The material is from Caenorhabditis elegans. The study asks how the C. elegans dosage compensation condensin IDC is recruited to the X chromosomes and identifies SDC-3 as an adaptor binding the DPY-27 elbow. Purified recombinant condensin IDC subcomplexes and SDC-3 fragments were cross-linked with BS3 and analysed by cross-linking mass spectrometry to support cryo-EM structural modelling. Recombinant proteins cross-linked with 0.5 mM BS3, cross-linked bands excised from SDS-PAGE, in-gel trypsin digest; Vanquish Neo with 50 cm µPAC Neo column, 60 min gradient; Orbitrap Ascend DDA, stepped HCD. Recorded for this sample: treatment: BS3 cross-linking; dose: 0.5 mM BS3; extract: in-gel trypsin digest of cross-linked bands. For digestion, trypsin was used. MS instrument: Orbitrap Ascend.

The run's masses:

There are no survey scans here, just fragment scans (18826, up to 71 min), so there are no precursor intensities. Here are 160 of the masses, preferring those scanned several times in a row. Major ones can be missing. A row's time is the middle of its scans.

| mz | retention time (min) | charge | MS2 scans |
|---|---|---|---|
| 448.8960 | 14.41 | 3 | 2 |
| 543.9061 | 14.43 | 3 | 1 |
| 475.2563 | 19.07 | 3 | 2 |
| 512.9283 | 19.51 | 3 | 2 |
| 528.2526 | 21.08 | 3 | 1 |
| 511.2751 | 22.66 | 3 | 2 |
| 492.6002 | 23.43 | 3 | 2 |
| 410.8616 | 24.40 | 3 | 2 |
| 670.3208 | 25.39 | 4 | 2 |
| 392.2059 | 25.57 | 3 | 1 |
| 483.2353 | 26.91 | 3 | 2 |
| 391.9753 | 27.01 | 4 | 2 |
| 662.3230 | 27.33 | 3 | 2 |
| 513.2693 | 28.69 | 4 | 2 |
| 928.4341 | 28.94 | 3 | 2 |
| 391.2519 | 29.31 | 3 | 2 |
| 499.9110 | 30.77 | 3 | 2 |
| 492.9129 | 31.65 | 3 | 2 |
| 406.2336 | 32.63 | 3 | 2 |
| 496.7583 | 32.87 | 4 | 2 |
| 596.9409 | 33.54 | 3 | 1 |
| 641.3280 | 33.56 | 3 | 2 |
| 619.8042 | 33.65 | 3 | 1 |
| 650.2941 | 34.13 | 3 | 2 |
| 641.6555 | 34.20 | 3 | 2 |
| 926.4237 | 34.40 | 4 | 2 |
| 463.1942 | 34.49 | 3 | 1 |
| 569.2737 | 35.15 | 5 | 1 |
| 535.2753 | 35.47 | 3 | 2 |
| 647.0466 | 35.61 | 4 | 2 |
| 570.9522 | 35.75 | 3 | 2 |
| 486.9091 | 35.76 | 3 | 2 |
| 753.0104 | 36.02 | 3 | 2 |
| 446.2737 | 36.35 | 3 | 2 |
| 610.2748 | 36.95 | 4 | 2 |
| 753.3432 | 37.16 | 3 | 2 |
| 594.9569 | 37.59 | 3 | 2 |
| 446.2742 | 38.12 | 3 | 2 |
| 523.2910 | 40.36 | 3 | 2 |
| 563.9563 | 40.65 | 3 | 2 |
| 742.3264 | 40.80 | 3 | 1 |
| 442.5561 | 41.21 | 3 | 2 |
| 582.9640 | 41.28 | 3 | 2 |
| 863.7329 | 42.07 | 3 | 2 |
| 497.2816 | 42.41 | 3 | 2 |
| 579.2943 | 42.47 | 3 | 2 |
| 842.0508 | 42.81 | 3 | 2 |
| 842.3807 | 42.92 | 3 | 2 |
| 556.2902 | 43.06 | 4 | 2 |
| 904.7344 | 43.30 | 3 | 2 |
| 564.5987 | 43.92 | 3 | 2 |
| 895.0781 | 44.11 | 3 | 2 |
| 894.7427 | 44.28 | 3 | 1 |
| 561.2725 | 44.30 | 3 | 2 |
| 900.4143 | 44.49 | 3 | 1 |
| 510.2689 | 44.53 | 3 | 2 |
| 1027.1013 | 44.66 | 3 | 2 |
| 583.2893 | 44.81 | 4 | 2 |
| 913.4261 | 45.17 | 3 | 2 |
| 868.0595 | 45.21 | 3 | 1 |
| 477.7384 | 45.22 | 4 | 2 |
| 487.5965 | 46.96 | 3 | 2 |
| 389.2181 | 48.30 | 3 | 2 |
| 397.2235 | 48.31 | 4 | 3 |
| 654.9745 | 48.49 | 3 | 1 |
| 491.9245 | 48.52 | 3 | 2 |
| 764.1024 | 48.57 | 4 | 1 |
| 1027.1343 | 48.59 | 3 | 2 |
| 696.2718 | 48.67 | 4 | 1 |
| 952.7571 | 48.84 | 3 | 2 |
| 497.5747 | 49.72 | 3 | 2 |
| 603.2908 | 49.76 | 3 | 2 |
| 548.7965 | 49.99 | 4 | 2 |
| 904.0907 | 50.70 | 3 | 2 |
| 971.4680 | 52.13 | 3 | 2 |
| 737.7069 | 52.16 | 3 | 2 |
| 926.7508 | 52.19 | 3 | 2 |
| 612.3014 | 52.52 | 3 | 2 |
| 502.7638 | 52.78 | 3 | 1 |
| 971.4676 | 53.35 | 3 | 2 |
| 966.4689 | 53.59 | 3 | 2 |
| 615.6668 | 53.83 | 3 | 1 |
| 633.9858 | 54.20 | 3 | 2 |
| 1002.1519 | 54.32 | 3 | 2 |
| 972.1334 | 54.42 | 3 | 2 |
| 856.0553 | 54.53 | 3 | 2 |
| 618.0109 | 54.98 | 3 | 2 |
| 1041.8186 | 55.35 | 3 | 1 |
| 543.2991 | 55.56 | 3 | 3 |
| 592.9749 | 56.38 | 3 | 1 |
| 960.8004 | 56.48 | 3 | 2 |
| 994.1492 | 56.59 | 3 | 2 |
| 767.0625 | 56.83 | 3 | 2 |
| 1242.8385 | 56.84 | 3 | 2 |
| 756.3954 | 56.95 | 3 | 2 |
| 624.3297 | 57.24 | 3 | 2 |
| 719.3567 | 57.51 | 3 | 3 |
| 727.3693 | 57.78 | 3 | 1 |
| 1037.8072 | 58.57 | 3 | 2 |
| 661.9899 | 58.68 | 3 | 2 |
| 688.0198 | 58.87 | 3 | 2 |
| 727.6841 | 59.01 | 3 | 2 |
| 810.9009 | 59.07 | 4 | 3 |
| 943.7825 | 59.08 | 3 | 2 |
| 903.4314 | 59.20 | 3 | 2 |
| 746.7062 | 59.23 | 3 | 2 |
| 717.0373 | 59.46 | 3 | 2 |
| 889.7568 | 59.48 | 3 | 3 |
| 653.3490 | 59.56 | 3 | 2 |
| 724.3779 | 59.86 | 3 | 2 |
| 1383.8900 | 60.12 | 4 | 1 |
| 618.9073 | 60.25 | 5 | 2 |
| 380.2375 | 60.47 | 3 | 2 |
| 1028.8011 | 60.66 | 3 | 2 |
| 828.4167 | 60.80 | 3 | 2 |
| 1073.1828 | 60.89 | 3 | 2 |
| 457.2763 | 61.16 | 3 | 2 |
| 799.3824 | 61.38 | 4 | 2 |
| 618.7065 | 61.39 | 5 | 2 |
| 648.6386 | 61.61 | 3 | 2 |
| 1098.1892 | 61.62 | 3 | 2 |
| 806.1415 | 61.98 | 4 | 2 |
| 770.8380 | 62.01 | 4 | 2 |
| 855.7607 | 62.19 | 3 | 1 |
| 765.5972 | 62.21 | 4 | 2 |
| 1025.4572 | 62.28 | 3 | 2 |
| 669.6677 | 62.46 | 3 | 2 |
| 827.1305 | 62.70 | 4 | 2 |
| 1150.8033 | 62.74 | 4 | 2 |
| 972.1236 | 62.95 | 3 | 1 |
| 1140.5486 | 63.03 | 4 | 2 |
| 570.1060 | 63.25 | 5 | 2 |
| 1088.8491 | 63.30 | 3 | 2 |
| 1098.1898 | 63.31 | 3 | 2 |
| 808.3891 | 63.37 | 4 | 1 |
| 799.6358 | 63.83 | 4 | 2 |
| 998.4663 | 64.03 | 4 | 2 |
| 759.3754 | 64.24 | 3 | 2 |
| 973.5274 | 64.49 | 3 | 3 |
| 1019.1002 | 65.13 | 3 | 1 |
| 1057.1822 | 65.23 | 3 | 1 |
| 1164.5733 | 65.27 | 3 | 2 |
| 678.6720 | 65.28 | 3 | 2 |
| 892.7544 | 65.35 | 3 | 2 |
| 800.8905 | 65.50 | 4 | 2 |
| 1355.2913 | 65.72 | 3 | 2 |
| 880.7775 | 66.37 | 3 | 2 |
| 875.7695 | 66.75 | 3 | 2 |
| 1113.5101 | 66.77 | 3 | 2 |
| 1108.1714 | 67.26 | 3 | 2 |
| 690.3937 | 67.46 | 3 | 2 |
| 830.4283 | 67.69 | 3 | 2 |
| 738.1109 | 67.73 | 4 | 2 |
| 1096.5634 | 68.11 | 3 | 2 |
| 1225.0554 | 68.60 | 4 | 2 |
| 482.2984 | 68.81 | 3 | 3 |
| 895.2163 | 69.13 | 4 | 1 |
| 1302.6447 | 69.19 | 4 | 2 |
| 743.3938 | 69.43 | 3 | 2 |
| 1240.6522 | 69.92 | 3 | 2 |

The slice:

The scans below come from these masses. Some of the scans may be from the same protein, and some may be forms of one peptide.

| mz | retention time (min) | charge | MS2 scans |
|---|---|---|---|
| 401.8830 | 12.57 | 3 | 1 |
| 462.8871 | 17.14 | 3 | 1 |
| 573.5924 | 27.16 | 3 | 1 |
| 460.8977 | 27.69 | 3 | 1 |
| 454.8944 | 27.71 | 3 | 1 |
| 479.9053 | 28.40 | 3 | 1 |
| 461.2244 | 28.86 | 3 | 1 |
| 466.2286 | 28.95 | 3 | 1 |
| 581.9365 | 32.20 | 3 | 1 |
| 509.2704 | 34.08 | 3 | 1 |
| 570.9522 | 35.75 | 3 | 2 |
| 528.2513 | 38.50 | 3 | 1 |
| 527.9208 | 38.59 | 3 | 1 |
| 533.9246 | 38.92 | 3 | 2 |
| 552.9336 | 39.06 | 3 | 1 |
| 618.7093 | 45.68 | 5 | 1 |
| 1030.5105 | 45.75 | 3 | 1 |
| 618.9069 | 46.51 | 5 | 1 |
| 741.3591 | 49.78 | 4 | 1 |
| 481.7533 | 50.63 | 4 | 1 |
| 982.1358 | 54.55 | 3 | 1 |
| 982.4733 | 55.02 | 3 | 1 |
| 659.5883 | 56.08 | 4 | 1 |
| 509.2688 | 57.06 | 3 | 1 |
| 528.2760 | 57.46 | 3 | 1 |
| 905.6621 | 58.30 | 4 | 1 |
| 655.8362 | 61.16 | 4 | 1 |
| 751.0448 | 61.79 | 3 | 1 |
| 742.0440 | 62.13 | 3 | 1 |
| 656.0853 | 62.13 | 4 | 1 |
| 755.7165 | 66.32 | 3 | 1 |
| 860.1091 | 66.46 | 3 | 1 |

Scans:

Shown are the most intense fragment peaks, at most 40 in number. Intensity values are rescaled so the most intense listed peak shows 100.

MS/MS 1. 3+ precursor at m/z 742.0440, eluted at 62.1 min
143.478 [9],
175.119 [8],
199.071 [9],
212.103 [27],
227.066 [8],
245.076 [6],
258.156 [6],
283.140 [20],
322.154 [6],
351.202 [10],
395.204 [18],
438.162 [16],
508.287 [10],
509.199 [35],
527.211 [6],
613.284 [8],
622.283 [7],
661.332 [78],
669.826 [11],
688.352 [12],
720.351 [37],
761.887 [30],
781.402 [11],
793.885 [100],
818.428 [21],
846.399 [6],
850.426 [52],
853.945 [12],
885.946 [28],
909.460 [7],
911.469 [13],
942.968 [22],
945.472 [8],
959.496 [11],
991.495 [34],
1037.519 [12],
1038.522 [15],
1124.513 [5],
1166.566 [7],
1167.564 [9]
Peak identities:
| m/z | ion |
|---|---|
| 395.20 | y(3) |
| 1038.52 | y(9) 13C |
| 1037.52 | y(9) |
| 781.40 | y(6) |
| 508.29 | y(4) |
| 1167.56 | y(10) 13C |
| 175.12 | y(1) |
| 945.47 | b(9) |
| 909.46 | y(7) |
| 1166.57 | y(10) |
| 846.40 | b(8) |
Hits:
1) ASIQEM(ox)AVVLEGAQC(cam)IIGYR, 0.90

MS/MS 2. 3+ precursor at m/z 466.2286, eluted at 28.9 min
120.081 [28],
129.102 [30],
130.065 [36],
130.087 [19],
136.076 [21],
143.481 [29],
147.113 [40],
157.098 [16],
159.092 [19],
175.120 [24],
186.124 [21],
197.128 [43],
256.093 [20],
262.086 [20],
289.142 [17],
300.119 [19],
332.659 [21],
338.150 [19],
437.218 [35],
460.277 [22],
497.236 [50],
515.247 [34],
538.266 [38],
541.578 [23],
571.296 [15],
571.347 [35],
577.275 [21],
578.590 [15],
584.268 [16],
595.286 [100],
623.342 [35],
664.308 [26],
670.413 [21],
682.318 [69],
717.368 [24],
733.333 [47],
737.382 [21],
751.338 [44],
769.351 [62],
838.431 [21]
Peak identities:
| m/z | ion |
|---|---|
| 595.29 | y(5) |
| 682.32 | y(6) |
| 769.35 | y(7) |
| 497.24 | b(5)-H2O |
| 751.34 | y(7)-H2O |
| 538.27 | y(4) |
| 437.22 | y(3) |
| 515.25 | b(5) |
| 664.31 | y(6)-H2O |
| 175.12 | y(1) |
| 577.28 | y(5)-H2O |
| 332.66 | y(6)-H2O²⁺ |
| 338.15 | y(2) |
| 289.14 | y(5)-H2O²⁺ |
Hits:
1) QIDSALSSGTVM(diox)R, 0.90

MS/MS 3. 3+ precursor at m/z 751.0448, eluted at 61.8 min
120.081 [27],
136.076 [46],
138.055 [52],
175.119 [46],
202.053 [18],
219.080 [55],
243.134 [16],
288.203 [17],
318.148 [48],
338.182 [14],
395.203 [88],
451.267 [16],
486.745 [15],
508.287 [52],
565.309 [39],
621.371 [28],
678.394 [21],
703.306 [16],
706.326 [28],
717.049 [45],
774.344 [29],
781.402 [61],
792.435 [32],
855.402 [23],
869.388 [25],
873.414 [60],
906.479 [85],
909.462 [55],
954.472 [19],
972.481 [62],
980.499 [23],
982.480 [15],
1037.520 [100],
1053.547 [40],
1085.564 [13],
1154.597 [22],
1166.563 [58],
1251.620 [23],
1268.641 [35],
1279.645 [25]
Peak identities: -
Hits: unidentified

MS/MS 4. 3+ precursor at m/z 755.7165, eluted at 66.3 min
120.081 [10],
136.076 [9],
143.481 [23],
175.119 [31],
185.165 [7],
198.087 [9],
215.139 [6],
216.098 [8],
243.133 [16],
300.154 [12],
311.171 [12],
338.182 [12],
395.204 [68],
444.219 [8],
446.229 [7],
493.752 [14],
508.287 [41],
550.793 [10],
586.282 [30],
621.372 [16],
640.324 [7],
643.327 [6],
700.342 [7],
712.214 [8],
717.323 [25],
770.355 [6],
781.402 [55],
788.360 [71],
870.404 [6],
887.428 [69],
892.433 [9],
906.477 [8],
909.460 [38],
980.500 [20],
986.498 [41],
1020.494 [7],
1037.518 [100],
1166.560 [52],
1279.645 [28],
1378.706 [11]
Peak identities:
| m/z | ion |
|---|---|
| 1037.52 | y(9) |
| 788.36 | b(7) |
| 887.43 | b(8) |
| 395.20 | y(3) |
| 781.40 | y(6) |
| 1166.56 | y(10) |
| 986.50 | b(9) |
| 508.29 | y(4) |
| 909.46 | y(7) |
| 175.12 | y(1) |
| 586.28 | b(5) |
| 1279.65 | y(11) |
| 717.32 | b(6) |
| 980.50 | y(8) |
| 243.13 | LE internal |
| 621.37 | y(5) |
| 338.18 | y(2) |
| 311.17 | b(3)-H2O |
| 300.15 | LEG internal |
| 1378.71 | y(12) |
| 198.09 | b(2)-H2O |
| 892.43 | y(7)-NH3 |
| 136.08 | Imm-Y |
| 216.10 | b(2) |
| 1020.49 | y(9)-NH3 |
| 640.32 | y(11)²⁺ |
| 870.40 | b(8)-NH3 |
| 770.36 | b(7)-H2O |
| 215.14 | LE-CO internal |
Hits:
1) (cam)-ASIQEMAVVLEGAQC(cam)IIGYR, 0.40

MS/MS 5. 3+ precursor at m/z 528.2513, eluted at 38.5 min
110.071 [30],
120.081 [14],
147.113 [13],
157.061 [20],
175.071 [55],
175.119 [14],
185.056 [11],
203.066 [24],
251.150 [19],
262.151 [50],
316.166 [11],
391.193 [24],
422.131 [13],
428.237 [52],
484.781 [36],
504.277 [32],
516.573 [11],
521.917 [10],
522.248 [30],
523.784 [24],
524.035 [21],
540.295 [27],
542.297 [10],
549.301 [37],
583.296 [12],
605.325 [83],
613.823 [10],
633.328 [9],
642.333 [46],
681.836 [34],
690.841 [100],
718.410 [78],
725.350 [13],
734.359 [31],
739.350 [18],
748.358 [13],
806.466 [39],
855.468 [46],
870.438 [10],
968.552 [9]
Peak identities:
| m/z | ion |
|---|---|
| 690.84 | y(12)²⁺ |
| 605.33 | y(5) |
| 718.41 | y(6) |
| 175.07 | a(2) |
| 428.24 | y(7)²⁺ |
| 262.15 | y(2) |
| 642.33 | y(11)²⁺ |
| 855.47 | y(7) |
| 549.30 | y(9)²⁺ |
| 484.78 | y(8)²⁺ |
| 681.84 | y(12)-H2O²⁺ |
| 504.28 | y(4) |
| 734.36 | y(13)²⁺ |
| 522.25 | precursor-H2O³⁺ |
| 110.07 | Imm-H |
| 540.30 | y(9)-H2O²⁺ |
| 203.07 | b(2) |
| 391.19 | y(3) |
| 251.15 | IH internal |
| 175.12 | y(1) |
| 725.35 | y(13)-H2O²⁺ |
| 185.06 | b(2)-H2O |
| 613.82 | y(10)²⁺ |
| 633.33 | y(11)-H2O²⁺ |
| 968.55 | y(8) |
Hits:
1) DSN(-nh3)GEEIHLTLESR, 0.90

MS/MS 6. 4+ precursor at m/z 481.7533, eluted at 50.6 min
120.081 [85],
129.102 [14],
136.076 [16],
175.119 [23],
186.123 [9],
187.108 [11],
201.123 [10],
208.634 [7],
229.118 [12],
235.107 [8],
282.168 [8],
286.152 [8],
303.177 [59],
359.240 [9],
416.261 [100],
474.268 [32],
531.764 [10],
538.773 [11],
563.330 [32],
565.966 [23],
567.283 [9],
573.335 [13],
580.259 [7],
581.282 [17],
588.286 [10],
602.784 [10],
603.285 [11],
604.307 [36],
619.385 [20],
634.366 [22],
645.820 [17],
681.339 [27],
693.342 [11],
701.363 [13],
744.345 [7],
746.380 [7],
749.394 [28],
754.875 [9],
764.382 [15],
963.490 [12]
Peak identities:
| m/z | ion |
|---|---|
| 416.26 | y(3) |
| 120.08 | Imm-F |
| 303.18 | y(2) |
| 604.31 | y(15)³⁺ |
| 563.33 | y(4) |
| 749.39 | y(6) |
| 681.34 | b(12)²⁺ |
| 565.97 | y(14)³⁺ |
| 175.12 | y(1) |
| 634.37 | y(5) |
| 645.82 | b(11)²⁺ |
| 963.49 | y(8) |
| 229.12 | b(2) |
| 538.77 | b(9)²⁺ |
| 201.12 | a(2) |
| 754.88 | b(13)²⁺ |
| 286.15 | y(2)-NH3 |
| 282.17 | y(4)²⁺ |
| 746.38 | b(6) |
| 208.63 | y(3)²⁺ |
Hits:
1) IDFK(cam)ANSKDVDAFLQR, 0.50
2) (cam)-IDFKANSKDVDAFLQR, 0.10
3) IDFKANSK(cam)DVDAFLQR, 0.05

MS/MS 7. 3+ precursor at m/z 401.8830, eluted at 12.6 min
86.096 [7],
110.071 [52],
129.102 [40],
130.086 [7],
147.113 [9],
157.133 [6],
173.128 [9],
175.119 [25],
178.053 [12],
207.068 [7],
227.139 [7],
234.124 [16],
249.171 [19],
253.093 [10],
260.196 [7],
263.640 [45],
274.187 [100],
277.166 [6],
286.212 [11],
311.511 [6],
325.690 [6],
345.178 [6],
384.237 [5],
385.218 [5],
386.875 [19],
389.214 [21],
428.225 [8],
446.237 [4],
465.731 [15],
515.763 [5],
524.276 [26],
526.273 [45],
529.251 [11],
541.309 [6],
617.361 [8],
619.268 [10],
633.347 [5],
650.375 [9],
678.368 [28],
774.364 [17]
Peak identities:
| m/z | ion |
|---|---|
| 274.19 | y(2) |
| 110.07 | Imm-H |
| 263.64 | y(4)²⁺ |
| 526.27 | y(4) |
| 129.10 | a(1) |
| 678.37 | b(5) |
| 524.28 | y(8)²⁺ |
| 175.12 | y(1) |
| 389.21 | y(3) |
| 465.73 | b(7)²⁺ |
| 253.09 | HD internal |
| 650.38 | a(5) |
| 428.23 | b(3) |
| 86.10 | Imm-L/I |
| 311.51 | y(7)³⁺ |
| 541.31 | b(4) |
| 515.76 | y(8)-NH3²⁺ |
| 385.22 | DRL internal |
Hits:
1) (cam)-VDRLHHDVR, 0.75

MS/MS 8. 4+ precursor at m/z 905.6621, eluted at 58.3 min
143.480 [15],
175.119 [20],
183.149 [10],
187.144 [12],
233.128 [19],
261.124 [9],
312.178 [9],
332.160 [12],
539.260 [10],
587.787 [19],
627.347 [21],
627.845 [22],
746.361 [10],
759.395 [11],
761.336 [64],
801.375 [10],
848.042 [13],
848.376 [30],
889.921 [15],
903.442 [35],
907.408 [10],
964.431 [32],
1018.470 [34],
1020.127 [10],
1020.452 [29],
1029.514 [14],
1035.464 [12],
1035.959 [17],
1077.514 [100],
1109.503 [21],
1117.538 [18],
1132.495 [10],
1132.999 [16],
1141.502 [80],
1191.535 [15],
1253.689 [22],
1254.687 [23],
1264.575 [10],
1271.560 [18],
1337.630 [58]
Peak identities: -
Hits: not identified

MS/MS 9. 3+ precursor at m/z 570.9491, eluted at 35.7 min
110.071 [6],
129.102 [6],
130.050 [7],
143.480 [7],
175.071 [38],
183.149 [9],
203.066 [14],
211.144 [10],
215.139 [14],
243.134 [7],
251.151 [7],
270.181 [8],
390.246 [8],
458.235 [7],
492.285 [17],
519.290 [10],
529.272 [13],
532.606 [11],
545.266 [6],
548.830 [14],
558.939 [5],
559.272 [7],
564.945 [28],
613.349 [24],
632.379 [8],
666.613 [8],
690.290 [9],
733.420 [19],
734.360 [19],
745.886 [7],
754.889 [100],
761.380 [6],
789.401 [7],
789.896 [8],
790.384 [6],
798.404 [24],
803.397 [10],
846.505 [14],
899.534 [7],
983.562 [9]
Relative to scan 5, the neutral mass is about 128.09 Da heavier. Shared peaks include that scan's b(2). Shifted by that mass: that scan's y(2) to 390.25 (y(3) here), y(3) to 519.29 (y(4) here), y(4) to 632.38 (y(5) here), y(5) to 733.42 (y(6) here), y(6) to 846.51 (y(7) here).
Peak identities:
| m/z | ion |
|---|---|
| 754.89 | y(13)²⁺ |
| 175.07 | a(2) |
| 564.95 | precursor-H2O³⁺ |
| 613.35 | y(10)²⁺ |
| 798.40 | y(14)²⁺ |
| 733.42 | y(6) |
| 492.29 | y(8)²⁺ |
| 215.14 | LT internal |
| 203.07 | b(2) |
| 846.51 | y(7) |
| 548.83 | y(9)²⁺ |
| 532.61 | y(14)³⁺ |
| 519.29 | y(4) |
| 983.56 | y(8) |
| 632.38 | y(5) |
| 789.90 | y(14)-NH3²⁺ |
| 390.25 | y(3) |
| 243.13 | EI internal |
| 745.89 | y(13)-H2O²⁺ |
| 789.40 | y(14)-H2O²⁺ |
| 251.15 | IH internal |
| 129.10 | y(1)-H2O |
| 110.07 | Imm-H |
Hits:
1) DSN(-nh3)GEEIHLTLESRK, 0.70

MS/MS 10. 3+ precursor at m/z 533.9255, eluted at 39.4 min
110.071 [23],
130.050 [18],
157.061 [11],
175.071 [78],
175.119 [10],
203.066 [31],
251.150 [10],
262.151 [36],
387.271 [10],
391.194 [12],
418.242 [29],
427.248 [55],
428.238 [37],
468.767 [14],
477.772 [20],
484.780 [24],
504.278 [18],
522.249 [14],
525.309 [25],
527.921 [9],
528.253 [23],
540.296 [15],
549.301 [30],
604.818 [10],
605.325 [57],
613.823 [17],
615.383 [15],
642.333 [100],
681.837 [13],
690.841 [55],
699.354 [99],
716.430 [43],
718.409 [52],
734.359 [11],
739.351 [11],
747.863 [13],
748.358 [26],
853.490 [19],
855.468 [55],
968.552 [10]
Compared with scan 5, the neutral mass is about 17.02 Da heavier. Recurring here: that scan's y(6), y(7), y(7)²⁺, y(8), y(8)²⁺, y(9)²⁺, y(10)²⁺ and y(11)²⁺. Moved by the same mass, divided by the ion's charge: that scan's y(12)²⁺ to 699.35.
Peak identities:
| m/z | ion |
|---|---|
| 642.33 | y(11)²⁺ |
| 699.35 | y(12)²⁺ |
| 175.07 | a(2) |
| 605.33 | y(5) |
| 690.84 | y(12)-NH3²⁺ |
| 855.47 | y(7) |
| 718.41 | y(6) |
| 428.24 | y(7)²⁺ |
| 262.15 | y(2) |
| 203.07 | b(2) |
| 549.30 | y(9)²⁺ |
| 484.78 | y(8)²⁺ |
| 110.07 | Imm-H |
| 528.25 | precursor-NH3³⁺ |
| 504.28 | y(4) |
| 613.82 | y(10)²⁺ |
| 540.30 | y(9)-H2O²⁺ |
| 391.19 | y(3) |
| 734.36 | y(13)-NH3²⁺ |
| 251.15 | IH internal |
| 175.12 | y(1) |
| 968.55 | y(8) |
| 604.82 | y(10)-H2O²⁺ |
| 527.92 | precursor-H2O³⁺ |
Hits:
1) DSNGEEIHLTLESR, 0.99

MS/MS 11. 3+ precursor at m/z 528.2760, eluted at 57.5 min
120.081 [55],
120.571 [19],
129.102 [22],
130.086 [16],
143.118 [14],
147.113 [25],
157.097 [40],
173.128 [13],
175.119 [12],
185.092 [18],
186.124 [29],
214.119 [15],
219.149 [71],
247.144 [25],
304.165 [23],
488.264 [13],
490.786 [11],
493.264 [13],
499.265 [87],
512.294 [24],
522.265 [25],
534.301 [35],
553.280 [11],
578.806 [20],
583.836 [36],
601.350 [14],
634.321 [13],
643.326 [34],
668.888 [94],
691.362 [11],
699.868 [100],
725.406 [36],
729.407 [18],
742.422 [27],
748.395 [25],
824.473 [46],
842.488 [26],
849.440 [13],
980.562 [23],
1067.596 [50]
Peak identities:
| m/z | ion |
|---|---|
| 699.87 | y(11)²⁺ |
| 499.27 | y(12)³⁺ |
| 157.10 | a(2) |
| 643.33 | y(10)²⁺ |
| 147.11 | y(1) |
| 748.40 | y(6) |
| 522.27 | y(8)²⁺ |
| 129.10 | y(1)-H2O |
| 578.81 | y(9)²⁺ |
| 185.09 | b(2) |
| 130.09 | y(1)-NH3 |
| 634.32 | y(10)-H2O²⁺ |
| 849.44 | y(7) |
| 691.36 | y(11)-NH3²⁺ |
Hits:
1) SPLEIH(cam)TIEDMIK, 0.75

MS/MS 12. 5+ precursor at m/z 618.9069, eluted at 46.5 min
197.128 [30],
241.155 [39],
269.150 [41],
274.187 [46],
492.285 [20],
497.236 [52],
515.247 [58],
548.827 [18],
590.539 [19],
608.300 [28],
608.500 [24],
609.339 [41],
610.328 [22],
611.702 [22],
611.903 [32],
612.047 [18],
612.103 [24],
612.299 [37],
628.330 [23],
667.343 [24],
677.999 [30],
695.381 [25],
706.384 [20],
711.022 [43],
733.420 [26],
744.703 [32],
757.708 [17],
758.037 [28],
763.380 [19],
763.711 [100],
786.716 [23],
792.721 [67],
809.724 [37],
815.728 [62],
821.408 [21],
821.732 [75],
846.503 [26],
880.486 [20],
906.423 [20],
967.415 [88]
Peak identities:
| m/z | ion |
|---|---|
| 763.71 | y(20)³⁺ |
| 821.73 | y(22)³⁺ |
| 792.72 | y(21)³⁺ |
| 515.25 | b(5) |
| 497.24 | b(5)-H2O |
| 711.02 | y(18)³⁺ |
| 744.70 | y(19)³⁺ |
| 678.00 | y(17)³⁺ |
| 846.50 | y(7) |
| 733.42 | y(6) |
| 628.33 | b(6) |
| 706.38 | y(12)²⁺ |
| 492.29 | y(8)²⁺ |
| 548.83 | y(9)²⁺ |
Hits:
1) QIDSALSSGTVM(ox)RDSN(deam)GEEIHLTLESRK, 0.70

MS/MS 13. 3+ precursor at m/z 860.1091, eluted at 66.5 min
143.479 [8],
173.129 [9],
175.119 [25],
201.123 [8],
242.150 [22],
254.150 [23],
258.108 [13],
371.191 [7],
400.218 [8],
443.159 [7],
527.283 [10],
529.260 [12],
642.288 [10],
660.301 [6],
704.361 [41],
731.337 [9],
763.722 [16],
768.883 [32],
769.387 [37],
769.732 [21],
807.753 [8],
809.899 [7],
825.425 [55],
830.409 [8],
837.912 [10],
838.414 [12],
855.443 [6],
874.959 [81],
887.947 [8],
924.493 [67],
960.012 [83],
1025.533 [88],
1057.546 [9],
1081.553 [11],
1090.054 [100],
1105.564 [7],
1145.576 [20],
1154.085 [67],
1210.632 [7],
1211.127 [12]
Peak identities:
| m/z | ion |
|---|---|
| 1090.05 | y(19)²⁺ |
| 1025.53 | y(18)²⁺ |
| 960.01 | y(17)²⁺ |
| 874.96 | y(15)²⁺ |
| 1154.09 | y(20)²⁺ |
| 924.49 | y(16)²⁺ |
| 825.43 | y(14)²⁺ |
| 704.36 | y(12)²⁺ |
| 769.39 | y(13)²⁺ 13C |
| 768.88 | y(13)²⁺ |
| 175.12 | y(1) |
| 254.15 | b(3)-H2O |
| 242.15 | IQ internal |
| 1145.58 | y(20)-NH3²⁺ |
| 258.11 | QE internal |
| 529.26 | b(5) |
| 1211.13 | y(21)²⁺ 13C |
| 642.29 | b(6)-H2O |
| 173.13 | SI-CO internal |
| 731.34 | b(7) |
| 830.41 | b(8) |
| 201.12 | SI internal |
| 400.22 | b(4) |
| 371.19 | IQE internal |
| 1210.63 | y(21)²⁺ |
| 660.30 | b(6) |
Hits:
1) ASIQEMAVVLEGAQC(cam)IIGYRVDR, 0.99

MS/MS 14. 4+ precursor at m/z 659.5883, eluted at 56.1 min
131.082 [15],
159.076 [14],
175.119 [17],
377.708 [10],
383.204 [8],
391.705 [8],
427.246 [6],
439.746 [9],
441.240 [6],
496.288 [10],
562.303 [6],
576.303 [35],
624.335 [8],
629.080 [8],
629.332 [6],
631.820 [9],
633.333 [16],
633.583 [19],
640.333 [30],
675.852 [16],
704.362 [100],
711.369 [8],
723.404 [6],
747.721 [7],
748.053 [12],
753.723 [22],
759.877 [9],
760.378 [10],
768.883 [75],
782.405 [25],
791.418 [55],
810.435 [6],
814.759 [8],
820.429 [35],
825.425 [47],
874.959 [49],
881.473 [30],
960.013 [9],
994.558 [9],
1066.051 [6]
Peak identities:
| m/z | ion |
|---|---|
| 704.36 | y(12)²⁺ |
| 768.88 | y(13)²⁺ |
| 874.96 | y(15)²⁺ |
| 825.43 | y(14)²⁺ |
| 576.30 | y(9)²⁺ |
| 640.33 | y(10)²⁺ |
| 175.12 | y(1) |
| 675.85 | y(11)²⁺ |
| 131.08 | a(2) |
| 159.08 | b(2) |
| 760.38 | y(13)-H2O²⁺ 13C |
| 496.29 | y(8)²⁺ |
| 631.82 | y(10)-NH3²⁺ |
| 759.88 | y(13)-H2O²⁺ |
| 960.01 | y(17)²⁺ |
| 439.75 | y(7)²⁺ |
| 383.20 | y(6)²⁺ |
Hits:
1) ASIQE(cam)MAVVLEGAQC(cam)IIGYRVDR, 0.45
2) ASIQEM(cam)AVVLEGAQC(cam)IIGYRVDR, 0.20

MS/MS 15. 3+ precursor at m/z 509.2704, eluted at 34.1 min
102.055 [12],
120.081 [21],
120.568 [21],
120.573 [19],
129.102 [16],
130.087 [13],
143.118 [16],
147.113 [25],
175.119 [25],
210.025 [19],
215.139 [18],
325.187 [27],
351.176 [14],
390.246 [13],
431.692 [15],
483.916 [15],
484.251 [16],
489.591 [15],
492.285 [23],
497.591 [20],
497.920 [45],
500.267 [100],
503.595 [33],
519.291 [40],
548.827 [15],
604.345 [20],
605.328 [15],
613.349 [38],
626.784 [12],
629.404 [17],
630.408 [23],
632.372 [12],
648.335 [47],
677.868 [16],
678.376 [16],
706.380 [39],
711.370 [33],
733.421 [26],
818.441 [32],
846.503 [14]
Peak identities:
| m/z | ion |
|---|---|
| 519.29 | y(4) |
| 706.38 | y(12)²⁺ |
| 613.35 | y(10)²⁺ |
| 503.60 | precursor-NH3³⁺ |
| 733.42 | y(6) |
| 147.11 | y(1) |
| 492.29 | y(8)²⁺ |
| 604.35 | y(10)-H2O²⁺ |
| 678.38 | y(11)²⁺ 13C |
| 129.10 | y(1)-H2O |
| 677.87 | y(11)²⁺ |
| 548.83 | y(9)²⁺ |
| 846.50 | y(7) |
| 390.25 | y(3) |
| 130.09 | y(1)-NH3 |
| 632.37 | y(5) |
| 102.06 | Imm-E |
Hits:
1) NGEEIHLTLESRK, 0.99

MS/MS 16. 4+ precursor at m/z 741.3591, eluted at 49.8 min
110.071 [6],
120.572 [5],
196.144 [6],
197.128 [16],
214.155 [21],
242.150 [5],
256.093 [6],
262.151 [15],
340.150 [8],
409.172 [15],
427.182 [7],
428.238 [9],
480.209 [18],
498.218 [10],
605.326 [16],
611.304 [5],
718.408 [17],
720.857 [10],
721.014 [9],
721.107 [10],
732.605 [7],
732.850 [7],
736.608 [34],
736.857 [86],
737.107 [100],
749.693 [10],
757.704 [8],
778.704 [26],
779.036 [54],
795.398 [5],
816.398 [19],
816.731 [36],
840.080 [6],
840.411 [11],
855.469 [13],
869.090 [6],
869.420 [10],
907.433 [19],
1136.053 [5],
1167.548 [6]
Peak identities:
| m/z | ion |
|---|---|
| 737.11 | precursor-NH3⁴⁺ 13C |
| 736.86 | precursor-NH3⁴⁺ |
| 779.04 | y(21)³⁺ 13C |
| 816.73 | y(22)³⁺ 13C |
| 736.61 | precursor-H2O⁴⁺ |
| 778.70 | y(21)³⁺ |
| 214.16 | a(2) |
| 816.40 | y(22)³⁺ |
| 907.43 | y(25)³⁺ |
| 718.41 | y(6) |
| 605.33 | y(5) |
| 262.15 | y(2) |
| 855.47 | y(7) |
| 840.41 | y(23)³⁺ 13C |
| 869.42 | y(24)³⁺ 13C |
| 749.69 | y(20)³⁺ |
| 498.22 | b(5)-NH3 |
| 428.24 | y(7)²⁺ |
| 340.15 | b(3)-NH3 |
| 427.18 | b(4)-NH3 |
| 110.07 | Imm-H |
| 840.08 | y(23)³⁺ |
| 869.09 | y(24)³⁺ |
| 1167.55 | y(21)²⁺ |
| 242.15 | b(2) |
| 611.30 | b(6)-NH3 |
Hits:
1) QIDSALSSGTVM(ox)RDSNGEEIHLTLESR selected as M+1, 0.45
2) QIDSALSSGTVM(ox)RDSN(deam)GEEIHLTLESR, 0.25

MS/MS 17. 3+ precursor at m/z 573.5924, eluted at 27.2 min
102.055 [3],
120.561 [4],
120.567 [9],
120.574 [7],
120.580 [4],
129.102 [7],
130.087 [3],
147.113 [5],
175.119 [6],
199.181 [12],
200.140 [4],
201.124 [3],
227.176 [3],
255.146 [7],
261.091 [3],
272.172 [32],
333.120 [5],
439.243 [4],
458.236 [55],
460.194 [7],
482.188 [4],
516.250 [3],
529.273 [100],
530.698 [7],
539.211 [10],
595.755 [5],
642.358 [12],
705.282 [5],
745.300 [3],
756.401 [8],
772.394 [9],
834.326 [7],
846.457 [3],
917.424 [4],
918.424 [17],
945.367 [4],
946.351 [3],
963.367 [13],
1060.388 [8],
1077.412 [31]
Peak identities:
| m/z | ion |
|---|---|
| 529.27 | y(5) |
| 458.24 | y(4) |
| 272.17 | y(2) |
| 1077.41 | b(8) |
| 963.37 | b(7) |
| 642.36 | y(6) |
| 539.21 | b(8)²⁺ |
| 1060.39 | b(8)-NH3 |
| 756.40 | y(7) |
| 834.33 | b(6) |
| 255.15 | y(2)-NH3 |
| 530.70 | b(8)-NH3²⁺ |
| 175.12 | y(1) |
| 595.76 | b(9)²⁺ |
| 705.28 | b(5) |
| 333.12 | b(2) |
| 945.37 | b(7)-H2O |
| 482.19 | b(7)²⁺ |
| 946.35 | b(7)-NH3 |
| 102.06 | Imm-E |
Hits:
1) NW(diox)KEDEENIAGEPR, 0.90

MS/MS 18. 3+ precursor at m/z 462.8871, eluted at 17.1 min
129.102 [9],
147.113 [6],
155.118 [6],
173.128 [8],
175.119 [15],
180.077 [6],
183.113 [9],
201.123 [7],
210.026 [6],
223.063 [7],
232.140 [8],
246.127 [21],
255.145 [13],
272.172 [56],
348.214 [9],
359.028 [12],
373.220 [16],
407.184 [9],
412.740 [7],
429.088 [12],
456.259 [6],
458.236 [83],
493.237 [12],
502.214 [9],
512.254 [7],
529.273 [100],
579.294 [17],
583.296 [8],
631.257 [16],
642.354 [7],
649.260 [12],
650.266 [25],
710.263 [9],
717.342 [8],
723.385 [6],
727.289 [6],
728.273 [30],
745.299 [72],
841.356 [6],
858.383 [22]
Compared with scan 17, this peptide measures about 332.12 Da lighter. The peaks in common include scan 17's y(1), y(2), y(4), y(5) and y(6). Moved by the same mass: scan 17's b(6) to 502.21 (b(4) here), b(7) to 631.26 (b(5) here), b(8) to 745.30 (b(6) here).
Peak identities:
| m/z | ion |
|---|---|
| 529.27 | y(5) |
| 458.24 | y(4) |
| 745.30 | b(6) |
| 272.17 | y(2) |
| 728.27 | b(6)-NH3 |
| 858.38 | b(7) |
| 631.26 | b(5) |
| 175.12 | y(1) |
| 255.15 | y(2)-NH3 |
| 502.21 | b(4) |
| 642.35 | y(6) |
| 841.36 | b(7)-NH3 |
| 727.29 | b(6)-H2O |
Hits:
1) KEDEENIAGEPR, 0.99

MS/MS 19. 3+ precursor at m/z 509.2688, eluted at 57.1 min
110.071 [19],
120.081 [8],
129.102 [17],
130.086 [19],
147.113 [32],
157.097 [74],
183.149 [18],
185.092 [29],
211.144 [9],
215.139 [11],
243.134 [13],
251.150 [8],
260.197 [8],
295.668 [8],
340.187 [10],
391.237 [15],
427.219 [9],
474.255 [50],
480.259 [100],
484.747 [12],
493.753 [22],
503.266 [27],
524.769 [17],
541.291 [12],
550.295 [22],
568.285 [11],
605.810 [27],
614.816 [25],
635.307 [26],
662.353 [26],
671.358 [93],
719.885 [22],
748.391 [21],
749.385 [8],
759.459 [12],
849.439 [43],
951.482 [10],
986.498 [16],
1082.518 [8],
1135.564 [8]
Peak identities:
| m/z | ion |
|---|---|
| 480.26 | y(12)³⁺ |
| 671.36 | y(11)²⁺ |
| 157.10 | a(2) |
| 849.44 | y(7) |
| 147.11 | y(1) |
| 185.09 | b(2) |
| 503.27 | precursor-H2O³⁺ |
| 605.81 | y(10)-H2O²⁺ |
| 635.31 | y(5) |
| 662.35 | y(11)-H2O²⁺ |
| 614.82 | y(10)²⁺ |
| 493.75 | y(8)²⁺ |
| 719.89 | y(12)²⁺ |
| 550.30 | y(9)²⁺ |
| 748.39 | y(6) |
| 110.07 | Imm-H |
| 130.09 | y(1)-NH3 |
| 183.15 | PL-CO internal |
| 129.10 | y(1)-H2O |
| 986.50 | y(8) |
| 391.24 | y(3) |
| 243.13 | LE internal |
| 541.29 | y(9)-H2O²⁺ |
| 484.75 | y(8)-H2O²⁺ |
| 215.14 | TI internal |
| 568.29 | b(10)²⁺ |
| 340.19 | PLE internal |
| 427.22 | b(4) |
| 211.14 | PL internal |
| 260.20 | y(2) |
| 251.15 | IH internal |
| 1135.56 | b(10) |
Hits:
1) SPLEIHTIEDMIK, 0.99

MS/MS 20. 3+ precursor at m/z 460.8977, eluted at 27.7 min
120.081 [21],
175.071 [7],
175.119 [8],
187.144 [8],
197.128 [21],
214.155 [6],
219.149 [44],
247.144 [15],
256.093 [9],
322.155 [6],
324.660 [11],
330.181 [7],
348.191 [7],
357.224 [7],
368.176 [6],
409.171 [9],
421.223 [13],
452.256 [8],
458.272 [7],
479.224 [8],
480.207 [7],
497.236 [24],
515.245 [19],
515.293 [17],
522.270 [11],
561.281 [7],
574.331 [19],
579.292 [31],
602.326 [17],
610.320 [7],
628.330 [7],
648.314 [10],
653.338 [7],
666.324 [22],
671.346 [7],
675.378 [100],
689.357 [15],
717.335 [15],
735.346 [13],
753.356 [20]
Compared with scan 2, the neutral mass is about 15.99 Da lighter. The peaks in common include that scan's b(5) and y(1). Moved by the same mass: scan 2's y(2) to 322.16, y(3) to 421.22, y(4) to 522.27, y(5) to 579.29, y(6) to 666.32.
Peak identities:
| m/z | ion |
|---|---|
| 579.29 | y(5) |
| 497.24 | b(5)-H2O |
| 666.32 | y(6) |
| 753.36 | y(7) |
| 515.25 | b(5) |
| 515.29 | y(5)-CH4SO |
| 602.33 | y(6)-CH4SO |
| 689.36 | y(7)-CH4SO |
| 421.22 | y(3) |
| 735.35 | y(7)-H2O |
| 324.66 | y(6)-H2O²⁺ |
| 522.27 | y(4) |
| 648.31 | y(6)-H2O |
| 175.12 | y(1) |
| 458.27 | y(4)-CH4SO |
| 628.33 | b(6) |
| 610.32 | b(6)-H2O |
| 357.22 | y(3)-CH4SO |
| 561.28 | y(5)-H2O |
| 214.16 | a(2) |
| 368.18 | y(7)-H2O²⁺ |
| 322.16 | y(2) |
Hits:
1) QIDSALSSGTVM(ox)R, 0.99

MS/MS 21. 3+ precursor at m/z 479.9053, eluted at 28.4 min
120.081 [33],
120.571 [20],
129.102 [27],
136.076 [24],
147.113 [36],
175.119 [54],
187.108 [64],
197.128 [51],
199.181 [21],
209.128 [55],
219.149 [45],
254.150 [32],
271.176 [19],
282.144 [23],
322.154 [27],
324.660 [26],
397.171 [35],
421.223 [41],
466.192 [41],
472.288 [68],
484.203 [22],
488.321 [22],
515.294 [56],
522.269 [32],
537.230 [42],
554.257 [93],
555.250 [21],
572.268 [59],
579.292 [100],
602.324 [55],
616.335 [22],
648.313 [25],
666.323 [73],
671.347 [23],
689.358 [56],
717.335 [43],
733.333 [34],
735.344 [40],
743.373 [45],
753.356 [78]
Against scan 20, the neutral mass is about 57.02 Da heavier. The peaks in common include scan 20's y(1), y(2), y(3), y(4), y(5), y(6) and y(7). Shifted by that mass: scan 20's b(5) to 572.27.
Peak identities:
| m/z | ion |
|---|---|
| 579.29 | y(5) |
| 554.26 | b(5)-H2O |
| 753.36 | y(7) |
| 666.32 | y(6) |
| 572.27 | b(5) |
| 515.29 | y(5)-CH4SO |
| 689.36 | y(7)-CH4SO |
| 602.32 | y(6)-CH4SO |
| 175.12 | y(1) |
| 421.22 | y(3) |
| 735.34 | y(7)-H2O |
| 397.17 | b(3)-NH3 |
| 522.27 | y(4) |
| 322.15 | y(2) |
| 324.66 | y(6)-H2O²⁺ |
| 648.31 | y(6)-H2O |
| 282.14 | b(2)-NH3 |
| 484.20 | b(4)-NH3 |
| 271.18 | a(2) |
Hits:
1) (cam)-QIDSALSSGTVM(ox)R, 0.55
2) QID(cam)SALSSGTVM(ox)R, 0.10

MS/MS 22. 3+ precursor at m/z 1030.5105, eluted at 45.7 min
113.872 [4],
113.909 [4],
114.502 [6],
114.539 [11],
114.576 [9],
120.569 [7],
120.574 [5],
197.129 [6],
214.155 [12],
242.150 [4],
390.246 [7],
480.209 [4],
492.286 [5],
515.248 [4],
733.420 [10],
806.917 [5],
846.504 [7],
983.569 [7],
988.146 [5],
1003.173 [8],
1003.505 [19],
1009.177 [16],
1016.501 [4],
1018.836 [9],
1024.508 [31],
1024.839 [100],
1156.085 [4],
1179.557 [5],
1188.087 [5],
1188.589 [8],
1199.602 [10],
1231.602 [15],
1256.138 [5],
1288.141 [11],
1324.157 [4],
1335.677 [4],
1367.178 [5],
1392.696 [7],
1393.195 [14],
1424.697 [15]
Against scan 15, the neutral mass is about 1563.72 Da heavier. Recurring here: that scan's y(3), y(6), y(7) and y(8)²⁺.
Peak identities:
| m/z | ion |
|---|---|
| 1024.84 | precursor-NH3³⁺ |
| 1024.51 | precursor-H2O³⁺ |
| 1009.18 | precursor-CH4SO³⁺ |
| 1231.60 | y(22)²⁺ |
| 1424.70 | y(26)²⁺ |
| 1393.20 | y(26)-CH4SO²⁺ 13C |
| 214.16 | a(2) |
| 1288.14 | y(23)²⁺ |
| 733.42 | y(6) |
| 1199.60 | y(22)-CH4SO²⁺ |
| 1188.59 | y(21)²⁺ 13C |
| 390.25 | y(3) |
| 1392.70 | y(26)-CH4SO²⁺ |
| 846.50 | y(7) |
| 983.57 | y(8) |
| 806.92 | y(14)²⁺ |
| 1188.09 | y(21)²⁺ |
| 1367.18 | y(25)²⁺ |
| 492.29 | y(8)²⁺ |
| 1256.14 | y(23)-CH4SO²⁺ |
| 1156.09 | y(21)-CH4SO²⁺ |
| 515.25 | b(5) |
| 242.15 | b(2) |
Hits:
1) QIDSALSSGTVM(ox)RDSNGEEIHLTLESRK, 0.90

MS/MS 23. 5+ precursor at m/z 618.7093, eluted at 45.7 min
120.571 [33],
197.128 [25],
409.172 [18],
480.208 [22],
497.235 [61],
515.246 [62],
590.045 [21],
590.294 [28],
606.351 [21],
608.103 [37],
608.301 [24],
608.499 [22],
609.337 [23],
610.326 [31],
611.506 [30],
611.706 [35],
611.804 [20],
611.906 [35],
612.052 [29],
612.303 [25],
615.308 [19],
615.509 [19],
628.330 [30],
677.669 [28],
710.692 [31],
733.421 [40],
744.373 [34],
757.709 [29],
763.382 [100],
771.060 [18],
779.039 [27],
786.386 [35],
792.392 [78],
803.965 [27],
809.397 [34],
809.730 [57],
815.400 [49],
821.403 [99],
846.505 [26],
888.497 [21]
Same neutral mass as scan 22, in a different charge state and at about the same time. Shared peaks include scan 22's b(5), y(6) and y(7).
Peak identities:
| m/z | ion |
|---|---|
| 763.38 | y(20)³⁺ |
| 821.40 | y(22)³⁺ |
| 792.39 | y(21)³⁺ |
| 515.25 | b(5) |
| 497.24 | b(5)-H2O |
| 733.42 | y(6) |
| 744.37 | y(19)³⁺ |
| 710.69 | y(18)³⁺ |
| 628.33 | b(6) |
| 677.67 | y(17)³⁺ |
| 846.51 | y(7) |
| 615.51 | precursor-NH3⁵⁺ 13C |
| 615.31 | precursor-NH3⁵⁺ |
Hits:
1) QIDSALSSGTVM(ox)RDSNGEEIHLTLESRK, 0.90

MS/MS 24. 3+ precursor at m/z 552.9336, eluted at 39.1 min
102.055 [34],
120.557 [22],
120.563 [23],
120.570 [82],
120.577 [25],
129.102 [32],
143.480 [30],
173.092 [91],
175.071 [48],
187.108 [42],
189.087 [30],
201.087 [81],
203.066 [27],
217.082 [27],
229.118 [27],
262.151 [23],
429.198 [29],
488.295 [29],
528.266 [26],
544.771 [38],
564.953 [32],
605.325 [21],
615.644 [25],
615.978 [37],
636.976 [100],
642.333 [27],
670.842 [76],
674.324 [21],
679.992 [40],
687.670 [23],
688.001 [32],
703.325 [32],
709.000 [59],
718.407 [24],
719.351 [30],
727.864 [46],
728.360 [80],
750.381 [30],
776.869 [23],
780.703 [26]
Peak identities:
| m/z | ion |
|---|---|
| 728.36 | y(12)²⁺ 13C |
| 670.84 | y(11)²⁺ |
| 175.07 | a(2) |
| 727.86 | y(12)²⁺ |
| 102.06 | Imm-E |
| 719.35 | y(12)-NH3²⁺ |
| 429.20 | GEEI internal |
| 642.33 | y(10)²⁺ |
| 203.07 | b(2) |
| 718.41 | y(6) |
| 262.15 | y(2) |
| 605.33 | y(5) |
Hits:
1) DSNGEEIH(cam)LTLESR, 0.20
2) DSNGE(cam)EIHLTLESR, 0.10
3) DSNGEE(cam)IHLTLESR, 0.10

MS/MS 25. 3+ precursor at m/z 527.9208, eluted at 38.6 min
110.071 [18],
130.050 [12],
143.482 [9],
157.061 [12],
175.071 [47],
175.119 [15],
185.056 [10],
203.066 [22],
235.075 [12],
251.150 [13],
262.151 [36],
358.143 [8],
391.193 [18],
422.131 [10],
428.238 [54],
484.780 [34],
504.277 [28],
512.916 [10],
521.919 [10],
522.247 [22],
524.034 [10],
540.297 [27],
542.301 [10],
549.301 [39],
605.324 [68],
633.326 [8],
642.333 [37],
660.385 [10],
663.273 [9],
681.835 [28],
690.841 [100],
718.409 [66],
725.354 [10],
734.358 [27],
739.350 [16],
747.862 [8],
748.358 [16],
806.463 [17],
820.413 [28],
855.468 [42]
Peak identities:
| m/z | ion |
|---|---|
| 605.32 | y(5) |
| 718.41 | y(6) |
| 428.24 | y(7)²⁺ |
| 175.07 | a(2) |
| 855.47 | y(7) |
| 262.15 | y(2) |
| 484.78 | y(8)²⁺ |
| 504.28 | y(4) |
| 681.84 | y(12)-NH3²⁺ |
| 540.30 | y(9)²⁺ |
| 203.07 | b(2) |
| 522.25 | precursor-NH3³⁺ |
| 391.19 | y(3) |
| 110.07 | Imm-H |
| 175.12 | y(1) |
| 251.15 | IH internal |
| 521.92 | precursor-H2O³⁺ |
| 185.06 | b(2)-H2O |
| 725.35 | y(13)-NH3²⁺ |
| 633.33 | y(11)²⁺ |
Hits:
1) DSNGEE(-h2o)IHLTLESR, 0.30
2) DSNGE(-h2o)EIHLTLESR, 0.25
3) DS(-h2o)NGEEIHLTLESR, 0.15
4) D(-h2o)SNGEEIHLTLESR, 0.15

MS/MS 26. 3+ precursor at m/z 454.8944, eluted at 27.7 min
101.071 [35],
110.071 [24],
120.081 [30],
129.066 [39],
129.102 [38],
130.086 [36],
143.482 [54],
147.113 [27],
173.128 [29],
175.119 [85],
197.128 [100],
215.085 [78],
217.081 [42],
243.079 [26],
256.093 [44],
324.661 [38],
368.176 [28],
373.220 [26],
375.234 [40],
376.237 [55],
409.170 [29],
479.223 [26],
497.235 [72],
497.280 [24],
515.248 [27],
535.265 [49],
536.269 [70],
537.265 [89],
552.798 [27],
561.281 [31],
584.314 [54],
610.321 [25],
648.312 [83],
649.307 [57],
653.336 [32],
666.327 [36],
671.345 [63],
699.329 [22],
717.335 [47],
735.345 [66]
Peak identities:
| m/z | ion |
|---|---|
| 175.12 | y(1) |
| 648.31 | y(6) |
| 497.24 | b(5)-H2O |
| 735.35 | y(7) |
| 671.35 | y(7)-CH4SO |
| 584.31 | y(6)-CH4SO |
| 717.34 | y(7)-H2O |
| 324.66 | y(6)²⁺ |
| 101.07 | a(1) |
| 561.28 | y(5) |
| 368.18 | y(7)²⁺ |
| 515.25 | b(5) |
| 610.32 | b(6)-H2O |
| 497.28 | y(5)-CH4SO |
Hits:
1) QIDSALSSGT(-h2o)VM(ox)R, 0.35

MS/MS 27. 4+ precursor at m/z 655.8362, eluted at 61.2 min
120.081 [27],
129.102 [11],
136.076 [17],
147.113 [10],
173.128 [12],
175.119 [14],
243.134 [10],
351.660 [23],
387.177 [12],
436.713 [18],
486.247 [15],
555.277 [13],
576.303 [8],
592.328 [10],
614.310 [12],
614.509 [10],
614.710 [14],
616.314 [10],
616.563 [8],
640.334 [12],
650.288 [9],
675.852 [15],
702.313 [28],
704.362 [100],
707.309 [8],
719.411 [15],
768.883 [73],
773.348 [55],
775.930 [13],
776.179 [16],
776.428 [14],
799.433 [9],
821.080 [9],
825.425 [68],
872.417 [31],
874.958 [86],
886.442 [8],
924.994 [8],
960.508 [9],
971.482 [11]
Against scan 13, the neutral mass is about 42.01 Da heavier. Shared peaks include that scan's y(1), y(12)²⁺, y(13)²⁺, y(14)²⁺ and y(15)²⁺. Shifted by that mass: scan 13's b(6) to 702.31, b(7) to 773.35, b(8) to 872.42.
Peak identities:
| m/z | ion |
|---|---|
| 704.36 | y(12)²⁺ |
| 874.96 | y(15)²⁺ |
| 768.88 | y(13)²⁺ |
| 825.43 | y(14)²⁺ |
| 773.35 | b(7) |
| 872.42 | b(8) |
| 702.31 | b(6) |
| 136.08 | Imm-Y |
| 675.85 | y(11)²⁺ |
| 175.12 | y(1) |
| 555.28 | b(5) |
| 640.33 | y(10)²⁺ |
| 971.48 | b(9) |
| 243.13 | LE internal |
| 576.30 | y(9)²⁺ |
Hits:
1) (+26)-ASIQEM(ox)AVVLEGAQC(cam)IIGYRVDR, 0.65

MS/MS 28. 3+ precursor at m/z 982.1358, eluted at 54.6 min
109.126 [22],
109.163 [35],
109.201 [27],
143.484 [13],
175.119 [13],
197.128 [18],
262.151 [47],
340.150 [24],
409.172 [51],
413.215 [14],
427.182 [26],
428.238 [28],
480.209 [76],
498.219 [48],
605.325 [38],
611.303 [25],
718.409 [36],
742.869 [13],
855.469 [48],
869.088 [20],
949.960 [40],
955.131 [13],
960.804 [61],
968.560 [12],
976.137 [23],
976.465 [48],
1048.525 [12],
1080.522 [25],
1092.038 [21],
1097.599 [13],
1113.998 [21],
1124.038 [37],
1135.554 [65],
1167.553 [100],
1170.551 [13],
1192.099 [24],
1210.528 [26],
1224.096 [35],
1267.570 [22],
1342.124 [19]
Compared with scan 10, this peptide measures about 1344.63 Da heavier. The peaks in common include scan 10's y(1), y(2), y(5), y(6), y(7), y(7)²⁺ and y(8).
Peak identities:
| m/z | ion |
|---|---|
| 1167.55 | y(21)²⁺ |
| 480.21 | b(5)-H2O |
| 1135.55 | y(21)-CH4SO²⁺ |
| 960.80 | precursor-CH4SO³⁺ |
| 409.17 | b(4)-H2O |
| 976.47 | precursor-NH3³⁺ |
| 855.47 | y(7) |
| 498.22 | b(5) |
| 262.15 | y(2) |
| 605.33 | y(5) |
| 1124.04 | y(20)²⁺ |
| 718.41 | y(6) |
| 1224.10 | y(22)²⁺ |
| 428.24 | y(7)²⁺ |
| 427.18 | b(4) |
| 1080.52 | y(19)²⁺ |
| 611.30 | b(6) |
| 340.15 | b(3) |
| 1192.10 | y(22)-CH4SO²⁺ |
| 976.14 | precursor-H2O³⁺ |
| 1092.04 | y(20)-CH4SO²⁺ |
| 1114.00 | b(21)²⁺ |
| 869.09 | y(24)³⁺ |
| 1342.12 | b(25)²⁺ |
| 197.13 | a(2) |
| 742.87 | y(13)²⁺ |
| 1170.55 | b(22)²⁺ |
| 175.12 | y(1) |
| 1097.60 | y(9) |
| 968.56 | y(8) |
| 1048.53 | y(19)-CH4SO²⁺ |
Hits:
1) (pyro)-QIDSALSSGTVM(ox)RDSNGEEIHLTLESR, 0.99

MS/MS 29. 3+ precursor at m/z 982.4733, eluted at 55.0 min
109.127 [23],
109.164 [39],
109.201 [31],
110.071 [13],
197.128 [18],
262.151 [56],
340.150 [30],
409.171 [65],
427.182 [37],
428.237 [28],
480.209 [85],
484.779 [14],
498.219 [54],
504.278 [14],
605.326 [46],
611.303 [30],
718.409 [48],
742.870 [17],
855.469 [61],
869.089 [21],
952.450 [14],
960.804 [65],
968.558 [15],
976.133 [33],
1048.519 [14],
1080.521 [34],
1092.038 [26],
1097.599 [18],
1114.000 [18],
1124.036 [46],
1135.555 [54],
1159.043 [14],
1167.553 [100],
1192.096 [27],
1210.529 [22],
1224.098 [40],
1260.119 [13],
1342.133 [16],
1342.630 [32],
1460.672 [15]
Against scan 10, the neutral mass is about 1345.64 Da heavier. Shared peaks include that scan's y(2), y(4), y(5), y(6), y(7), y(7)²⁺, y(8) and y(8)²⁺.
Peak identities:
| m/z | ion |
|---|---|
| 855.47 | y(7) |
| 262.15 | y(2) |
| 498.22 | b(5)-NH3 |
| 718.41 | y(6) |
| 605.33 | y(5) |
| 427.18 | b(4)-NH3 |
| 611.30 | b(6)-NH3 |
| 340.15 | b(3)-NH3 |
| 428.24 | y(7)²⁺ |
| 1097.60 | y(9) |
| 742.87 | y(13)²⁺ |
| 968.56 | y(8) |
| 484.78 | y(8)²⁺ |
| 504.28 | y(4) |
| 110.07 | Imm-H |
Hits:
1) QIDSALSSGTVMRDSNGEEIHLTLESR, 0.90

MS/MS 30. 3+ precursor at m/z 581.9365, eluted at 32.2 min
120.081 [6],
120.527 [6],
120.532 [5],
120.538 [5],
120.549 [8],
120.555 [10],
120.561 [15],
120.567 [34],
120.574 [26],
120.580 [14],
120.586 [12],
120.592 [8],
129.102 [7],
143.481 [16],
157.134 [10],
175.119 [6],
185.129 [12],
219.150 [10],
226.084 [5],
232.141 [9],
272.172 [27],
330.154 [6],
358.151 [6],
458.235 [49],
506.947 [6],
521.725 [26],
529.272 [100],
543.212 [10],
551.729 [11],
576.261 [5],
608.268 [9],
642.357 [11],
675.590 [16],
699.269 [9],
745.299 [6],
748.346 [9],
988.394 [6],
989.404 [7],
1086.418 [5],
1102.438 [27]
Against scan 17, this peptide measures about 25.03 Da heavier. Shared peaks include that scan's y(1), y(2), y(4), y(5) and y(6). Moved by the same mass, divided by the ion's charge: scan 17's b(2) to 358.15, b(7) to 988.39, b(8) to 1102.44, b(8)²⁺ to 551.73, b(9)²⁺ to 608.27.
Peak identities:
| m/z | ion |
|---|---|
| 529.27 | y(5) |
| 458.24 | y(4) |
| 1102.44 | b(8) |
| 272.17 | y(2) |
| 185.13 | IA internal |
| 551.73 | b(8)²⁺ |
| 642.36 | y(6) |
| 157.13 | IA-CO internal |
| 543.21 | b(8)-NH3²⁺ |
| 608.27 | b(9)²⁺ |
| 330.15 | a(2) |
| 175.12 | y(1) |
| 358.15 | b(2) |
| 988.39 | b(7) |
| 576.26 | precursor-NH3³⁺ |
Hits:
1) (cam)-NWKEDEENIAGEPR, 0.55

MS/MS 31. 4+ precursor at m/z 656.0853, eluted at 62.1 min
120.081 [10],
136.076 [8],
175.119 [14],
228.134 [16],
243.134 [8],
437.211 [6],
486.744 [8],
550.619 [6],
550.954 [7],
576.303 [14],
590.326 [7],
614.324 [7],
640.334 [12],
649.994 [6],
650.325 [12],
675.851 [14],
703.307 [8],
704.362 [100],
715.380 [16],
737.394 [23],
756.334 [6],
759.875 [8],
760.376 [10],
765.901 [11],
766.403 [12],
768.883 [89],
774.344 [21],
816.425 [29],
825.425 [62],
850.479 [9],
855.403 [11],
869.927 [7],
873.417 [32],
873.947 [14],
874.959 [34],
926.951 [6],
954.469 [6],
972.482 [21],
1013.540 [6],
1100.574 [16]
Peak identities: -
Hits: no confident match

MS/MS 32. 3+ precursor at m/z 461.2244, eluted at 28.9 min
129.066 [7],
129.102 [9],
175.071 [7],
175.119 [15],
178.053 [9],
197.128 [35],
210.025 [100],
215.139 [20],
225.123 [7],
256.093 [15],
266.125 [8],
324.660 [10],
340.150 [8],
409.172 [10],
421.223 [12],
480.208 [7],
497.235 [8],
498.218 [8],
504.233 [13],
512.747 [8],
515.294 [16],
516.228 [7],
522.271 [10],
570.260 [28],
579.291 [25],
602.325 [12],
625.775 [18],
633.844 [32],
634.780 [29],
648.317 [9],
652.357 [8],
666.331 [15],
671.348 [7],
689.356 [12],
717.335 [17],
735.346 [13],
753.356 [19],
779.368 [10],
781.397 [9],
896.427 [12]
Against scan 20, this peptide measures about 0.98 Da heavier. The peaks in common include scan 20's y(1), y(3), y(4), y(5) and y(7). Moved by the same mass: that scan's b(5) to 516.23.
Peak identities:
| m/z | ion |
|---|---|
| 579.29 | y(5) |
| 215.14 | a(2) |
| 753.36 | y(7) |
| 515.29 | y(5)-CH4SO |
| 175.12 | y(1) |
| 735.35 | y(7)-H2O |
| 602.33 | y(6)-CH4SO |
| 689.36 | y(7)-CH4SO |
| 421.22 | y(3) |
| 324.66 | y(6)-H2O²⁺ |
| 522.27 | y(4) |
| 648.32 | y(6)-H2O |
| 340.15 | b(3)-H2O |
| 498.22 | b(5)-H2O |
| 225.12 | b(2)-H2O |
| 516.23 | b(5) |
Hits:
1) Q(deam)IDSALSSGTVM(ox)R, 0.90

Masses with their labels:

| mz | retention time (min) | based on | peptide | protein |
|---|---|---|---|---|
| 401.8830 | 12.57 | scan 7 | (cam)-VDRLHHDVR (uncertain) | dpy-26, if the peptide is right |
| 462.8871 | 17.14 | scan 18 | KEDEENIAGEPR | dpy-26 |
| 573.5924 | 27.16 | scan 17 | NW(diox)KEDEENIAGEPR | dpy-26 |
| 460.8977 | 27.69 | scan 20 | QIDSALSSGTVM(ox)R | dpy-26 |
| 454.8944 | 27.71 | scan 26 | QIDSALSSGT(-h2o)VM(ox)R (only a guess) | dpy-26, if the peptide is right |
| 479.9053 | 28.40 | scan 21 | (cam)-QIDSALSSGTVM(ox)R (uncertain) | dpy-26, if the peptide is right |
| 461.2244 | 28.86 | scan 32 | Q(deam)IDSALSSGTVM(ox)R | dpy-26 |
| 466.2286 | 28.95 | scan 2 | QIDSALSSGTVM(diox)R | dpy-26 |
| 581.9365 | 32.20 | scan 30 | (cam)-NWKEDEENIAGEPR (uncertain) | dpy-26, if the peptide is right |
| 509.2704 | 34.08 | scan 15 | NGEEIHLTLESRK | dpy-26 |
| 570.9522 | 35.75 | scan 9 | DSN(-nh3)GEEIHLTLESRK (uncertain) | dpy-26, if the peptide is right |
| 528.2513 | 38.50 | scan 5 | DSN(-nh3)GEEIHLTLESR | dpy-26 |
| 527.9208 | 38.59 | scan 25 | DSNGEE(-h2o)IHLTLESR (site uncertain) | dpy-26 |
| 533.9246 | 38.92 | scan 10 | DSNGEEIHLTLESR | dpy-26 |
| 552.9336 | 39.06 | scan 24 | DSNGEEIH(cam)LTLESR (only a guess) | dpy-26, if the peptide is right |
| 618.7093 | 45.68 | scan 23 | QIDSALSSGTVM(ox)RDSNGEEIHLTLESRK | dpy-26 |
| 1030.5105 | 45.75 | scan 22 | QIDSALSSGTVM(ox)RDSNGEEIHLTLESRK | dpy-26 |
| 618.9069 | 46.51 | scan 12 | QIDSALSSGTVM(ox)RDSN(deam)GEEIHLTLESRK (uncertain) | dpy-26, if the peptide is right |
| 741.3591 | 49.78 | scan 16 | QIDSALSSGTVM(ox)RDSNGEEIHLTLESR selected as M+1 (only a guess) | dpy-26, if the peptide is right |
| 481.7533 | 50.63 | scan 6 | IDFK(cam)ANSKDVDAFLQR (uncertain) | dpy-26, if the peptide is right |
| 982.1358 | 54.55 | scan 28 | (pyro)-QIDSALSSGTVM(ox)RDSNGEEIHLTLESR | dpy-26 |
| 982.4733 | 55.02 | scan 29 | QIDSALSSGTVMRDSNGEEIHLTLESR | dpy-26 |
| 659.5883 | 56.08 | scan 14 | ASIQE(cam)MAVVLEGAQC(cam)IIGYRVDR (only a guess) | dpy-26, if the peptide is right |
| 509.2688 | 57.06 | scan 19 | SPLEIHTIEDMIK | dpy-26 |
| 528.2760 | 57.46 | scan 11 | SPLEIH(cam)TIEDMIK (uncertain) | dpy-26, if the peptide is right |
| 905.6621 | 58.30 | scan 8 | unassigned | - |
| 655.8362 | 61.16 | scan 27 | (+26)-ASIQEM(ox)AVVLEGAQC(cam)IIGYRVDR (uncertain) | dpy-26, if the peptide is right |
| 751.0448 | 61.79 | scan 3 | unassigned | - |
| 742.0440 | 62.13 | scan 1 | ASIQEM(ox)AVVLEGAQC(cam)IIGYR | dpy-26 |
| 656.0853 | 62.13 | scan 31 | unassigned | - |
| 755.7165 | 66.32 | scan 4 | (cam)-ASIQEMAVVLEGAQC(cam)IIGYR (only a guess) | dpy-26, if the peptide is right |
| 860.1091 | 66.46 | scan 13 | ASIQEMAVVLEGAQC(cam)IIGYRVDR | dpy-26 |

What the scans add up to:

- Scans 1, 2, 5, 10, 13, 15, 17, 18, 19, 20, 22, 23, 25, 28, 29 and 32: 10 peptides of Condensin complex subunit dpy-26 (dpy-26, G5EGE9). These scans cover residues 77-89, 92-114, 121-148 and 185-198 of its 1263 residues. Scans 4, 6, 7, 9, 11, 12, 14, 16, 21, 24, 26, 27 and 30 may belong here too.